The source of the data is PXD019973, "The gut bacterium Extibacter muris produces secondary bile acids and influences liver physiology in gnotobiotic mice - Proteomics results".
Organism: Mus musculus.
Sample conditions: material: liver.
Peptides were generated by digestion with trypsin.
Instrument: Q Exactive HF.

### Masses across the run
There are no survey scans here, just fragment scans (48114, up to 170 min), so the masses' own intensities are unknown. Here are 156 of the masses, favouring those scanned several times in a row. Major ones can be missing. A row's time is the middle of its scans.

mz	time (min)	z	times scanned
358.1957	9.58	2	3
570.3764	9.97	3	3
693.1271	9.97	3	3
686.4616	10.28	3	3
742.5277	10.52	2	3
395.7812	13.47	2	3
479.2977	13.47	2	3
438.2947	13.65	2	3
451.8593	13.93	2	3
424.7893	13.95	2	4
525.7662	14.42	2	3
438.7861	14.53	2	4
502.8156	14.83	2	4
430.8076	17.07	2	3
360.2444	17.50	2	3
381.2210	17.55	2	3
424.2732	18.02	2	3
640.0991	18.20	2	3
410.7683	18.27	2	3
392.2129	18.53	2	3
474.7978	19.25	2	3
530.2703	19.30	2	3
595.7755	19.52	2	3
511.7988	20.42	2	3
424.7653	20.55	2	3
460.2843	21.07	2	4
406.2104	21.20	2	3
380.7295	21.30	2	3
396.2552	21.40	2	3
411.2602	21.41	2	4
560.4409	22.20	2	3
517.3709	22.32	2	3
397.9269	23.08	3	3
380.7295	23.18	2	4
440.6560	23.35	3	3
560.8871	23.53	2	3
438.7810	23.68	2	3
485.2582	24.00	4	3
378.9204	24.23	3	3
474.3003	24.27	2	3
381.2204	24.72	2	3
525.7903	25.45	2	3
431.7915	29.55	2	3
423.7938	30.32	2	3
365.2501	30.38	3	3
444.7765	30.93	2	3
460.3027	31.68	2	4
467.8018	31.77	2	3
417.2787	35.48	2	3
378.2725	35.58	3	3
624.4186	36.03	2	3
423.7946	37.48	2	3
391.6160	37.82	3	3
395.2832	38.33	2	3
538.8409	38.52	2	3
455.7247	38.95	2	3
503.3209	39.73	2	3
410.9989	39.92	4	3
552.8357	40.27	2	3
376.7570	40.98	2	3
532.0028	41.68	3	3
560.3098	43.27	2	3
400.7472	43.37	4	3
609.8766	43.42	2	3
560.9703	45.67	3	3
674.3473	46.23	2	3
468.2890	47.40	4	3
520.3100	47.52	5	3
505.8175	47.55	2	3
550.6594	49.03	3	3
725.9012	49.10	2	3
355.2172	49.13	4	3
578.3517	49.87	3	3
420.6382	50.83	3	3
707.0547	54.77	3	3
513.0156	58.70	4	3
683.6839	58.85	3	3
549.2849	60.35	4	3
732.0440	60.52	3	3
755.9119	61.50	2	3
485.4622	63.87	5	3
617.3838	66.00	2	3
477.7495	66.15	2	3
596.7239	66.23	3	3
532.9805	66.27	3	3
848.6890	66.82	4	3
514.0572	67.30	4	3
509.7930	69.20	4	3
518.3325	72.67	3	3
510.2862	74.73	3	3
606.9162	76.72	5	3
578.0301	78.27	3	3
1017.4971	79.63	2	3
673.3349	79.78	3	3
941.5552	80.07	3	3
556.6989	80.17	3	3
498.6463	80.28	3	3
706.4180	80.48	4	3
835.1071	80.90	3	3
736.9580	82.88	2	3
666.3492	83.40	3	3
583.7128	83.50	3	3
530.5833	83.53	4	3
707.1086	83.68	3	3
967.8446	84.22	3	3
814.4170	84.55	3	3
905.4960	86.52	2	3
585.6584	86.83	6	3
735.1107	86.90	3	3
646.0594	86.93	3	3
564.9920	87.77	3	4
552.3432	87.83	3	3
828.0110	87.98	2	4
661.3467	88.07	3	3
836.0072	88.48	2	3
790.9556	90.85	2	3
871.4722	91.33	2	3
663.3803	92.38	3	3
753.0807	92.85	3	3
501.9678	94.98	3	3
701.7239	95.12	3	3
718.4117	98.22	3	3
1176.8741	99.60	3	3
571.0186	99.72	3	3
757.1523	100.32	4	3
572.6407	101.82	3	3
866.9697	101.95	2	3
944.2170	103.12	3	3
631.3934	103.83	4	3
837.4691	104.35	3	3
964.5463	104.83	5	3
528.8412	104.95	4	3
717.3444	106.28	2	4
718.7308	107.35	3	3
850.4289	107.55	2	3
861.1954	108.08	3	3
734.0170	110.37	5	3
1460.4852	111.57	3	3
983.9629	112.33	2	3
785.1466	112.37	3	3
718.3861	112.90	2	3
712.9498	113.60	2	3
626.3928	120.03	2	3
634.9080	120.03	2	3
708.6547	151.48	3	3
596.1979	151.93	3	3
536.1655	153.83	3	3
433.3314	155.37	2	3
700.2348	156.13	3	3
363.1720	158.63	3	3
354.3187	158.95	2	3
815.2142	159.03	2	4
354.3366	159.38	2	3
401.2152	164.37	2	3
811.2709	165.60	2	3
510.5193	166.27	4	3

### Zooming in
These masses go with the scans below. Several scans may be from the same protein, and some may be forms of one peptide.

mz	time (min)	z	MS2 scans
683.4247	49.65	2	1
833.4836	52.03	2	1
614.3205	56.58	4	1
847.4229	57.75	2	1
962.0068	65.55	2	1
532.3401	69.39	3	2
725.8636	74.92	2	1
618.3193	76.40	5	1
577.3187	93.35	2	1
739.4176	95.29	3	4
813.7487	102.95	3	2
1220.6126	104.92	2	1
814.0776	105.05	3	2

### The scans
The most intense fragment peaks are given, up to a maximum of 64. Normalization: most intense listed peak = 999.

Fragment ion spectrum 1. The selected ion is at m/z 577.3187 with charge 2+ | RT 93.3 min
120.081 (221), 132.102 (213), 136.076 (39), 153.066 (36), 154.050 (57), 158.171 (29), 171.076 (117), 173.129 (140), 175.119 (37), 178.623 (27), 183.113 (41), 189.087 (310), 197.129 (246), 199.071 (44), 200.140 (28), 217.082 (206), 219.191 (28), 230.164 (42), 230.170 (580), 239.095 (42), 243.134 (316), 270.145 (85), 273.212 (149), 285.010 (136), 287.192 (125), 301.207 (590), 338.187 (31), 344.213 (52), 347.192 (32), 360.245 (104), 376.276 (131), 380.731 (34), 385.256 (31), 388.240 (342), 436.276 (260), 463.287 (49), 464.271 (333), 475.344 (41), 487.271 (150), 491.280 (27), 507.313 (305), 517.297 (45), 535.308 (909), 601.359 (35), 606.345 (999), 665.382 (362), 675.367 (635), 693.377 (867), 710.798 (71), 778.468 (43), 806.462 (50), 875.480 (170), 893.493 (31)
Best match: (+229.16)-GTFASLSEL - almost certain
Identified fragments:
b4	606.345
b3	535.308
b5	693.377
b5-H2O	675.367
whole tag	230.170
a5	665.382
b2	388.240
y2-H2O	243.134
int. SE-CO	189.087
a3	507.313
immonium F	120.081
y1	132.102
int. SE	217.082
b7-H2O	875.480
b1	287.192
a2	360.245
b6	806.462
b3-H2O	517.297
int. SE-H2O	199.071
a6	778.468
b7	893.493

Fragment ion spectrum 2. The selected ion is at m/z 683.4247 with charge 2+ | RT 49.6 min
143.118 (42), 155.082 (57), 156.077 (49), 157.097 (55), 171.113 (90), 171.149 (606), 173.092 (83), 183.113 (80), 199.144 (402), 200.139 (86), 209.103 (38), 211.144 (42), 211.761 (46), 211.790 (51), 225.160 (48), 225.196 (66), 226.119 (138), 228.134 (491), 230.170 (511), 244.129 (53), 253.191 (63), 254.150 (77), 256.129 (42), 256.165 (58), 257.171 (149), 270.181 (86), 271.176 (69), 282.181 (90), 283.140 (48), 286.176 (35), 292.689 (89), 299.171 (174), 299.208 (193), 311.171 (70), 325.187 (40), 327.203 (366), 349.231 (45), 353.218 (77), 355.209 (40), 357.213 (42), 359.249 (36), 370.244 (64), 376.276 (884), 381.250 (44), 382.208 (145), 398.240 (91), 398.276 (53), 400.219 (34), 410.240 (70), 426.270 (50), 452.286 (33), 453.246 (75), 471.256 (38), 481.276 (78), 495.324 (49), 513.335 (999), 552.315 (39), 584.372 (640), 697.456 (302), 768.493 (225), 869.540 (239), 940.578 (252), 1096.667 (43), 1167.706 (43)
Best match: VVAGVATALAHK(+229.16) - almost certain
Identified fragments:
y2	513.335
y1	376.276
y3	584.372
a2	171.149
whole tag	230.170
int. VAG	228.134
b2	199.144
b4	327.203
y4	697.456
y7	940.578
y6	869.540
y5	768.493
a4	299.208
int. AGVA	299.171
int. ATA-H2O	226.119
int. VA	171.113
b3	270.181
int. AT	173.092
int. ALA	256.165
int. AT-H2O	155.082
int. GV	157.097
int. ATA	244.129
a5	398.276
b5	426.270
y2-H2O	495.324
y9	1096.667
y10	1167.706
int. VA-CO	143.118
int. ATAL	357.213
int. AH	209.103
y1-NH3	359.249
int. TAL	286.176

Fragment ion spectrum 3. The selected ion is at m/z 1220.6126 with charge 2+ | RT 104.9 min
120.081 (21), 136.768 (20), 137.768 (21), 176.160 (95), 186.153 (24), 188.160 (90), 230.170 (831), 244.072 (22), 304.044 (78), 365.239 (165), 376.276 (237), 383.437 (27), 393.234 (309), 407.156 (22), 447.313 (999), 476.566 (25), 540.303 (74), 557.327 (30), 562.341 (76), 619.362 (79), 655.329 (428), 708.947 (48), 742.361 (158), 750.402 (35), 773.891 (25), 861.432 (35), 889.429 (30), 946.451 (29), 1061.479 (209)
Best match: (+229.16)-YFDSFGDLSSASAIMGN(+0.98)AK(+229.16) - almost certain
Identified fragments:
y2	447.313
whole tag	230.170
b3	655.329
b1	393.234
y1	376.276
b7	1061.479
a1	365.239
b4	742.361
y4	619.362
y3	562.341
b2	540.303
a5	861.432
y5	750.402
b5	889.429
b6	946.451
int. DSFG	407.156
immonium F	120.081

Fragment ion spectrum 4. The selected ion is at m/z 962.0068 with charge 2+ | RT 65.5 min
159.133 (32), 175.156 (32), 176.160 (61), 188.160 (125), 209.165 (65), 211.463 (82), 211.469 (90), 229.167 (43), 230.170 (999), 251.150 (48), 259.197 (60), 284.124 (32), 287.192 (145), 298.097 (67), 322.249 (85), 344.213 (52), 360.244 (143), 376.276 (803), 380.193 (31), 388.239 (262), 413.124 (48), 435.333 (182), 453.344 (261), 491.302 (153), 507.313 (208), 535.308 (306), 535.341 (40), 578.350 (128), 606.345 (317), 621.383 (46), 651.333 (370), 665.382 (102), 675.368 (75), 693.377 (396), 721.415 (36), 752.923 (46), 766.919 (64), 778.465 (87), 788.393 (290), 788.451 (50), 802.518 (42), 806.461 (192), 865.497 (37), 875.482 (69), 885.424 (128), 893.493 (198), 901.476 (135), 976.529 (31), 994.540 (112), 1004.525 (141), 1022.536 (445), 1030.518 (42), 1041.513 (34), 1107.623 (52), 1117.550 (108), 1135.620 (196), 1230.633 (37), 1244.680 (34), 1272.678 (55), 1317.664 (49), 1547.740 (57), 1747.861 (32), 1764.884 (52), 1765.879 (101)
Against scan 1, this peptide measures about 769.38 Da heavier. Recurring here: scan 1's b1, b2, b3, b4, b5, b6 and b7. Moved by the same mass: scan 1's y1 to 901.476 (y5 here).
Best match: (+229.16)-GTFASLSELHC(+57.02)DK(+229.16) - almost certain
Identified fragments:
whole tag	230.170
y1	376.276
b8	1022.536
b5	693.377
y3	651.333
b4	606.345
b3	535.308
y4	788.393
b2	388.239
a3	507.313
b7	893.493
b9	1135.620
b6	806.461
y2	491.302
b1	287.192
a2	360.244
b8-H2O	1004.525
y5	901.476
a4	578.350
a8	994.540
y7	1117.550
a5	665.382
a6	778.465
b5-H2O	675.368
b7-H2O	875.482
int. HC(+57.02)	298.097
a1	259.197
b12	1547.740
b10	1272.678
a9	1107.623
b6-H2O	788.451
y9	1317.664
int. HC(+57.02)D	413.124
int. LH	251.150
y6	1030.518
a7	865.497
y8	1230.633
a10	1244.680
int. ELH	380.193

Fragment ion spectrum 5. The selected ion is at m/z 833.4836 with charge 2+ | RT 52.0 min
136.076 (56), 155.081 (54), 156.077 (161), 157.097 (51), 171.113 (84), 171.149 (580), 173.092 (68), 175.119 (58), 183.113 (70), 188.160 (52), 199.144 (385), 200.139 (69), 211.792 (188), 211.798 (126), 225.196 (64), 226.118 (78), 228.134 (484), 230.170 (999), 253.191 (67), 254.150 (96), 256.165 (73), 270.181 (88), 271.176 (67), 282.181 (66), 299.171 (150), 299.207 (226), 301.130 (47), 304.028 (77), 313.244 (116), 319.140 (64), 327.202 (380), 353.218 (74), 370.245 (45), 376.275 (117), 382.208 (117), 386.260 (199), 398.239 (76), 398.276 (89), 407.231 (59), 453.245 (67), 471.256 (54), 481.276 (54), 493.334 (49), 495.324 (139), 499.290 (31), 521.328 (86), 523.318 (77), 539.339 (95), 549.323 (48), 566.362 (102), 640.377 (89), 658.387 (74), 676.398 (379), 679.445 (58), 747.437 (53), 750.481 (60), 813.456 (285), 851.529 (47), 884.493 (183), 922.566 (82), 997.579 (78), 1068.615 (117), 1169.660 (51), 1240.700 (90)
Compared with scan 2, this peptide measures about 300.12 Da heavier. Recurring here: scan 2's b2, b3 and b4. Shifted by that mass: that scan's y1 to 676.398 (y3 here), y2 to 813.456 (y4 here), y3 to 884.493 (y5 here), y4 to 997.579 (y6 here), y5 to 1068.615 (y7 here).
Best match: VVAGVATALAHK(+229.16)YH - almost certain
Identified fragments:
whole tag	230.170
a2	171.149
int. VAG	228.134
b2	199.144
b4	327.202
y3	676.398
y4	813.456
a4	299.207
y5	884.493
y1	156.077
int. AGVA	299.171
y7	1068.615
int. AHK(+229.16)	566.362
y9	1240.700
b3	270.181
y6	997.579
y3-H2O	658.387
int. ALA	256.165
y2	319.140
int. LAHK(+229.16)	679.445
immonium Y	136.076
b13-NH3++	747.437
y8	1169.660
y2-H2O	301.130

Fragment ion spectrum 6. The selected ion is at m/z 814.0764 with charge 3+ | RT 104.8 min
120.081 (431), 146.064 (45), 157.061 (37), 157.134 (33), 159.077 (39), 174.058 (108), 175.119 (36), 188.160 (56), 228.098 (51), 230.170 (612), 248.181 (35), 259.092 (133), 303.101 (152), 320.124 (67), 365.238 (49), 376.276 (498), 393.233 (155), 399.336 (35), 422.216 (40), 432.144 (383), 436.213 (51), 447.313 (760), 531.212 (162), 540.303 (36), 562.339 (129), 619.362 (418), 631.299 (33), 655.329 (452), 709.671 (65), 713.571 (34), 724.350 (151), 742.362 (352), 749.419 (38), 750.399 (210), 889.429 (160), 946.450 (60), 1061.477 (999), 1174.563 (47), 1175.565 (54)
Same neutral mass as scan 3, in a different charge state and at about the same time. The peaks in common include that scan's b5, b6, b7, y1, y2, y3, y4 and y5.
Best match: (+229.16)-YFDSFGDLSSASAIMGN(+0.98)AK(+229.16) - almost certain
Identified fragments:
b7	1061.477
y2	447.313
whole tag	230.170
y1	376.276
b3	655.329
immonium F	120.081
y4	619.362
b4	742.362
y5	750.399
b5	889.429
b1	393.233
b4-H2O	724.350
y3	562.339
int. FGD	320.124
b6	946.450
b8 13C	1175.565
a1	365.238
b8	1174.563
int. SA	159.077
b2	540.303

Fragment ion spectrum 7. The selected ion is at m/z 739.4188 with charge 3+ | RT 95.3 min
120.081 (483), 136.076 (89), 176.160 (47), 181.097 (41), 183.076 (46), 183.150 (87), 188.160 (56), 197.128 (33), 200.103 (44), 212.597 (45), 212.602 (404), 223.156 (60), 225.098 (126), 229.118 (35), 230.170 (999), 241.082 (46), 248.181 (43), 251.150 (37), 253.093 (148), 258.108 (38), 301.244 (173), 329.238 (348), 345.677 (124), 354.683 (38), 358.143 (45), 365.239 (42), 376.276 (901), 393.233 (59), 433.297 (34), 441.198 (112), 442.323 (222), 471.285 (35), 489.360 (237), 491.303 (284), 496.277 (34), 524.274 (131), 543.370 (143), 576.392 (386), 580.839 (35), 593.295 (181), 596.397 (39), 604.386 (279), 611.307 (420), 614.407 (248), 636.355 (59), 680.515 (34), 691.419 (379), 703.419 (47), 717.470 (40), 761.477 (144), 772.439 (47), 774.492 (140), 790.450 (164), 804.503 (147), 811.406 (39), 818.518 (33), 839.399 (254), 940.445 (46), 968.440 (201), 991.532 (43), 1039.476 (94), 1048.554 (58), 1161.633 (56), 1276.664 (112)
Best match: (+229.16)-VITAFN(+0.98)DGLNHLDSLK(+229.16) - highly likely
Identified fragments:
whole tag	230.170
y1	376.276
immonium F	120.081
y3	576.392
y4	691.419
b1	329.238
b4	614.407
y2	489.360
b2	442.323
a1	301.244
y5	804.503
b5	761.477
b3	543.370
int. HL-CO	223.156
b8	1048.554
b9	1161.633
b7	991.532
b4-H2O	596.397
int. HL	251.150
int. LD	229.118
y6++	471.285

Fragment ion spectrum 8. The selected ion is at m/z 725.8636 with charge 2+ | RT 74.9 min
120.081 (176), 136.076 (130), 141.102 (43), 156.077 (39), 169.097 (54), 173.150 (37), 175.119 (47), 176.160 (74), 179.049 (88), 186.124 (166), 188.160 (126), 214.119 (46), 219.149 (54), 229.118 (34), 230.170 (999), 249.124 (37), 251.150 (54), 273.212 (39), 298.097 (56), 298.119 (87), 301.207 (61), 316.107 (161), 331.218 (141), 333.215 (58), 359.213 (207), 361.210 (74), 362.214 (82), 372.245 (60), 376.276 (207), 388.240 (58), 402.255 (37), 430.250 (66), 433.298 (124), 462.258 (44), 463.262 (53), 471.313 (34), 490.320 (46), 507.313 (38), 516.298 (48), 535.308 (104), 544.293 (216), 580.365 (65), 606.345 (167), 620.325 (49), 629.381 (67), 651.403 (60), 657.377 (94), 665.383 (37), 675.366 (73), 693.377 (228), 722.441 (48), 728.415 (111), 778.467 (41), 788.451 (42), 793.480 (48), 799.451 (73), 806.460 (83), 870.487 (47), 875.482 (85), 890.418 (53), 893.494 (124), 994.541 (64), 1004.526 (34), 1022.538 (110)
Against scan 1, this peptide measures about 297.09 Da heavier. Shared peaks include that scan's b2, b3, b4, b5, b6 and b7.
Best match: (+229.16)-GTFASLSELHC(+57.02) - almost certain
Identified fragments:
whole tag	230.170
b5	693.377
immonium F	120.081
b4	606.345
y2	316.107
b7	893.494
b8	1022.538
b3	535.308
y1	179.049
b7-H2O	875.482
b6	806.460
b5-H2O	675.366
a8	994.541
b2	388.240
y2-H2O	298.097
b6-H2O	788.451
a6	778.467
a3	507.313
a5	665.383
b8-H2O	1004.526

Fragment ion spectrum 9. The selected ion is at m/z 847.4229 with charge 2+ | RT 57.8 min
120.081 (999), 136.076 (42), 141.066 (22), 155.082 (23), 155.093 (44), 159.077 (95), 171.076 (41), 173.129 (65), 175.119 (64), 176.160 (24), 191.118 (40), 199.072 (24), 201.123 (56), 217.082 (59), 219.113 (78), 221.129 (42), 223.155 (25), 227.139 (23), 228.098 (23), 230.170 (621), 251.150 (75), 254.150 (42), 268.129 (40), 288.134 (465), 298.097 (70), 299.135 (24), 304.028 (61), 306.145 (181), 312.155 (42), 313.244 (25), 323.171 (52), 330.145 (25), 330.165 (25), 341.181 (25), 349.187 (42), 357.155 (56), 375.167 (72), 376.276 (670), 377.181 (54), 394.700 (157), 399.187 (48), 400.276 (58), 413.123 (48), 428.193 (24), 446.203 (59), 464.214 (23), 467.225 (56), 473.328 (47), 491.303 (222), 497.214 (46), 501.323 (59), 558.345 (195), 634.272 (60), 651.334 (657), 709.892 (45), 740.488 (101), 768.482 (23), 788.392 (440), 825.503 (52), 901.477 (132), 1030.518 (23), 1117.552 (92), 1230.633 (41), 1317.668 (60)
Compared with scan 4, this peptide measures about 229.17 Da lighter. Recurring here: scan 4's y2, y3, y4, y5, y6, y7, y8 and y9. Shifted by that mass: that scan's b2 to 159.077, b3 to 306.145, b4 to 377.181, b5 to 464.214.
Best match: GTFASLSELHC(+57.02)DK(+229.16) - almost certain
Identified fragments:
immonium F	120.081
y1	376.276
y3	651.334
whole tag	230.170
b3-H2O	288.134
y4	788.392
y2	491.303
b3	306.145
y5	901.477
b2	159.077
y7	1117.552
int. FA	219.113
int. LH	251.150
int. HC(+57.02)	298.097
int. SL-CO	173.129
y9	1317.668
b5-H2O	446.203
int. SE	217.082
int. SELH	467.225
int. SL	201.123
b4	377.181
int. HC(+57.02)D	413.123
int. LSE-H2O	312.155
a4	349.187
y8	1230.633
int. FA-CO	191.118
int. LSE	330.165
int. LH-CO	223.155
int. SE-H2O	199.072
y6	1030.518
b5	464.214
b2-H2O	141.066

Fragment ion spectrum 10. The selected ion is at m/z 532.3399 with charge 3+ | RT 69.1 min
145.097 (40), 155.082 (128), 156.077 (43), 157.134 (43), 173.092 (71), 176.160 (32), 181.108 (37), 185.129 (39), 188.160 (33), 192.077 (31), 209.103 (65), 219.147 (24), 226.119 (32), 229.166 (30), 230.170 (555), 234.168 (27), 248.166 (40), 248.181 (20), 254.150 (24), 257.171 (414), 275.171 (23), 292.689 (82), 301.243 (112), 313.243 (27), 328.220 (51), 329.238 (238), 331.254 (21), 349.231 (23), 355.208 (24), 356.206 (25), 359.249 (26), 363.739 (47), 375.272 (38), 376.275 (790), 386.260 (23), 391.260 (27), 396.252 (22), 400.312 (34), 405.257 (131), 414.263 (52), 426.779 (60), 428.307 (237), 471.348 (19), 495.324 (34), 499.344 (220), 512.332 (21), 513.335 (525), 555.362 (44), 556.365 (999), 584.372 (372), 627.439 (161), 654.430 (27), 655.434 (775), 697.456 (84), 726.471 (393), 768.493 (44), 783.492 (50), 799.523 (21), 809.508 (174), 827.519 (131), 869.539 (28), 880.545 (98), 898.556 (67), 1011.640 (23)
Against scan 2, the neutral mass is about 229.16 Da heavier. The peaks in common include that scan's y1, y2, y3, y4, y5 and y6. Shifted by that mass: that scan's b2 to 428.307, b3 to 499.344, b4 to 556.365, b5 to 655.434.
Best match: (+229.16)-VVAGVATALAHK(+229.16) - almost certain
Identified fragments:
b4	556.365
y1	376.275
b5	655.434
whole tag	230.170
y2	513.335
y2++	257.171
b6	726.471
y3	584.372
b1	329.238
b2	428.307
b3	499.344
b7-H2O	809.508
a5	627.439
b7	827.519
int. AT-H2O	155.082
a1	301.243
b8-H2O	880.545
y4	697.456
y3++	292.689
int. AT	173.092
b8	898.556
int. AH	209.103
y5	768.493
int. AL-CO	157.134
int. AT-CO	145.097
int. AL	185.129
int. AH-CO	181.108
a2	400.312
y2-H2O	495.324
y6	869.539
y1-NH3	359.249
y4++	349.231
b9	1011.640
a7	799.523
a3	471.348

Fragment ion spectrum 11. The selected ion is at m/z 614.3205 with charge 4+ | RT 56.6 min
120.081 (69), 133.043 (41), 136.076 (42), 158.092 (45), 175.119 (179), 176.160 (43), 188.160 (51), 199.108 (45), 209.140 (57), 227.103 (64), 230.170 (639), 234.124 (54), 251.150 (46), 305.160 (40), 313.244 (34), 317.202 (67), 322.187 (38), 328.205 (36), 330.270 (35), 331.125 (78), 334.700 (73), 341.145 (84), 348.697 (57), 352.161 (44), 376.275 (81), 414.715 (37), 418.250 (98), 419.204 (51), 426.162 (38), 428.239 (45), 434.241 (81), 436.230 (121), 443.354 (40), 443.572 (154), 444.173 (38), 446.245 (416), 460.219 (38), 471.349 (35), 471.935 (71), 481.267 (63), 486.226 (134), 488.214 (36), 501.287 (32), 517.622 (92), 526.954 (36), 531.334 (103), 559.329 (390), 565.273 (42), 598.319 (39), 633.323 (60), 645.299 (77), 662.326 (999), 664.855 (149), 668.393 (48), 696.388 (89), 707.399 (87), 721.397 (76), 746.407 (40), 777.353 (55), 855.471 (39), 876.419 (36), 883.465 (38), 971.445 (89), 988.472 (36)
Best match: (+229.16)-SELHC(+57.02)DK(+229.16)LHVDPENFR - almost certain
Identified fragments:
y5	662.326
whole tag	230.170
b2	446.245
b3	559.329
y1	175.119
b7+++	443.572
b7++	664.855
b6++	486.226
y3	436.230
a3	531.334
a2	418.250
b6	971.445
b4	696.388
int. PEN	341.145
y5-NH3	645.299
b8++	721.397
immonium F	120.081
b1	317.202
int. PE	227.103
b8+++	481.267
int. C(+57.02)DK(+229.16)	633.323
b4++	348.697
y6	777.353
y3-NH3	419.204
a4	668.393
int. LH	251.150
y1-NH3	158.092
int. PE-CO	199.108
b2-H2O	428.239
int. HVD	352.161
y4	565.273
immonium C(cam)	133.043
int. C(+57.02)DK(+229.16)L	746.407
int. K(+229.16)L-CO	443.354
y2-NH3	305.160
b11+++	598.319
y2	322.187
y7	876.419
b9+++	526.954
int. PENF	488.214
int. K(+229.16)L	471.349

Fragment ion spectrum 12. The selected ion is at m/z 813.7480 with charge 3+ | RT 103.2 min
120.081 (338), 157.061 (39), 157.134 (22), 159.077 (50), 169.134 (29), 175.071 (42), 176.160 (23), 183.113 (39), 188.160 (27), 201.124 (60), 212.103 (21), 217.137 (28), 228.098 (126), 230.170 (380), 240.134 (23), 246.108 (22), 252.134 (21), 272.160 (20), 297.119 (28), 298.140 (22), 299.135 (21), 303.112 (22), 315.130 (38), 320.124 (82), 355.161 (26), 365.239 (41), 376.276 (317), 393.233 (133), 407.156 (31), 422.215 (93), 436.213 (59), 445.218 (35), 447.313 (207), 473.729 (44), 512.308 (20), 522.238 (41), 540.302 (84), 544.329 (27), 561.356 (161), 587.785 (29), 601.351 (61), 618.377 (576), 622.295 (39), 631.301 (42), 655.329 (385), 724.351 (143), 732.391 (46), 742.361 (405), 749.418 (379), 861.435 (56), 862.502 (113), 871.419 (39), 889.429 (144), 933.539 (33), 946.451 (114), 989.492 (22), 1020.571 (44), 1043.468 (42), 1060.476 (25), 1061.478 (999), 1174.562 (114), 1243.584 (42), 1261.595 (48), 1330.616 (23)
Relative to scan 6, the neutral mass is about 0.99 Da lighter. Shared peaks include that scan's b3, b4, b5, b6, b7, b8, y1 and y2. Moved by the same mass: that scan's y3 to 561.356, y4 to 618.377, y5 to 749.418.
Best match: (+229.16)-YFDSFGDLSSASAIMGNAK(+229.16) - almost certain
Identified fragments:
b7	1061.478
y4	618.377
b4	742.361
b3	655.329
whole tag	230.170
y5	749.418
immonium F	120.081
y1	376.276
y2	447.313
y3	561.356
b5	889.429
b4-H2O	724.351
b1	393.233
int. SSA-H2O	228.098
b8	1174.562
b6	946.451
y6	862.502
b2	540.302
int. FGD	320.124
y4-NH3	601.351
int. LS	201.124
a5	861.435
int. SA	159.077
b9	1261.595
y5-NH3	732.391
y8	1020.571
b7-H2O	1043.468
b9-H2O	1243.584
int. SS	175.071
a1	365.239
int. LS-H2O	183.113
int. SS-H2O	157.061
b5-H2O	871.419
y7	933.539
int. DSFG	407.156
y3-NH3	544.329
b10-H2O	1330.616
int. MGN	303.112
int. SSA	246.108
a2	512.308
int. SAI	272.160

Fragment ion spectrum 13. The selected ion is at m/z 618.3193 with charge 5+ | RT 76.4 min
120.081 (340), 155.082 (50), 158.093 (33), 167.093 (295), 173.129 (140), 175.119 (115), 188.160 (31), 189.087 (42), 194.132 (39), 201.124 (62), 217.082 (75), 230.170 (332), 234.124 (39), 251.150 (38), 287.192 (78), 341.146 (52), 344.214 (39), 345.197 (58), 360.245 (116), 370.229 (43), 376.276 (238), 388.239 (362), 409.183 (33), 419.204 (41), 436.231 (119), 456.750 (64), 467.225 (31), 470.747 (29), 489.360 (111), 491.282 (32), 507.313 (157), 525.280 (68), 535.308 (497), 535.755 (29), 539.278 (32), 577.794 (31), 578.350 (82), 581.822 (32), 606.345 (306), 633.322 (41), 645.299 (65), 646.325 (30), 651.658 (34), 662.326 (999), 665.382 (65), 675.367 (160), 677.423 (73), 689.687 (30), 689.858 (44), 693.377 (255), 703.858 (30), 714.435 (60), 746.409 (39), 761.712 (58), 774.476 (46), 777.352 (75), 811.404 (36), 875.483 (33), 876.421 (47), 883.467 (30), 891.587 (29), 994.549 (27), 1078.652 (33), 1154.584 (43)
Relative to scan 11, this peptide measures about 633.31 Da heavier. Recurring here: that scan's y1, y3, y5, y6 and y7.
Best match: (+229.16)-GTFASLSELHC(+57.02)DK(+229.16)LH(+57.02)VDPENFR - more likely than not or (+229.16)-GTFASLSELH(+57.02)C(+57.02)DK(+229.16)LHVDPENFR - less likely
Same sequence; the site is what is uncertain.
Identified fragments under the best match:
y5	662.326
b3	535.308
b2	388.239
immonium F	120.081
whole tag	230.170
b4	606.345
b5	693.377
b5-H2O	675.367
a3	507.313
int. SL-CO	173.129
y3	436.231
a2	360.245
y1	175.119
a4	578.350
b1	287.192
y6	777.352
int. SE	217.082
a5	665.382
y5-NH3	645.299
int. SL	201.124
int. PEN	341.146
y7	876.421
b2-H2O	370.229
int. SE-CO	189.087
int. C(+57.02)DK(+229.16)	633.322
y3-NH3	419.204
int. C(+57.02)DK(+229.16)L	746.409
int. LH	251.150
y13+++	651.658
y1-NH3	158.093
int. H(+57.02)VD	409.183
b7-H2O	875.483
int. SELH	467.225
y8++	535.755

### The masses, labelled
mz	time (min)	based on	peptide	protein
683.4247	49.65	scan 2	VVAGVATALAHK(+229.16)	Hbb-b1 (or a close relative)
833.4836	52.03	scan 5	VVAGVATALAHK(+229.16)YH	Hbb-b1 (or a close relative)
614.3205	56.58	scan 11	(+229.16)-SELHC(+57.02)DK(+229.16)LHVDPENFR	Hbb-b1 (or a close relative)
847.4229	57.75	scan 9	GTFASLSELHC(+57.02)DK(+229.16)	Hbb-b1 (or a close relative)
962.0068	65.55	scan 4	(+229.16)-GTFASLSELHC(+57.02)DK(+229.16)	Hbb-b1 (or a close relative)
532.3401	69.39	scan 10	(+229.16)-VVAGVATALAHK(+229.16)	Hbb-b1 (or a close relative)
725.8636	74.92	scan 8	(+229.16)-GTFASLSELHC(+57.02)	Hbb-b1 (or a close relative)
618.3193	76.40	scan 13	(+229.16)-GTFASLSELHC(+57.02)DK(+229.16)LH(+57.02)VDPENFR (uncertain)	Hbb-b1 (or a close relative), if the peptide is right
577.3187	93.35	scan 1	(+229.16)-GTFASLSEL	Hbb-b1 (or a close relative)
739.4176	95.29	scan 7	(+229.16)-VITAFN(+0.98)DGLNHLDSLK(+229.16)	Hbb-b1 (or a close relative)
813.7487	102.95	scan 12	(+229.16)-YFDSFGDLSSASAIMGNAK(+229.16)	Hbb-b1 (or a close relative)
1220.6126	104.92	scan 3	(+229.16)-YFDSFGDLSSASAIMGN(+0.98)AK(+229.16)	Hbb-b1 (or a close relative)
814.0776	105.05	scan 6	(+229.16)-YFDSFGDLSSASAIMGN(+0.98)AK(+229.16)	Hbb-b1 (or a close relative)

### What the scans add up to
- Scans 1, 2, 3, 4, 5, 6, 7, 8, 9, 10, 11 and 12: 8 peptides of Hemoglobin subunit beta-1 (Hbb-b1, P02088). These scans cover residues 42-60, 68-105 and 134-147 of its 147 residues. 6 of the peptides could also come from a close relative. Scan 13 may belong here too.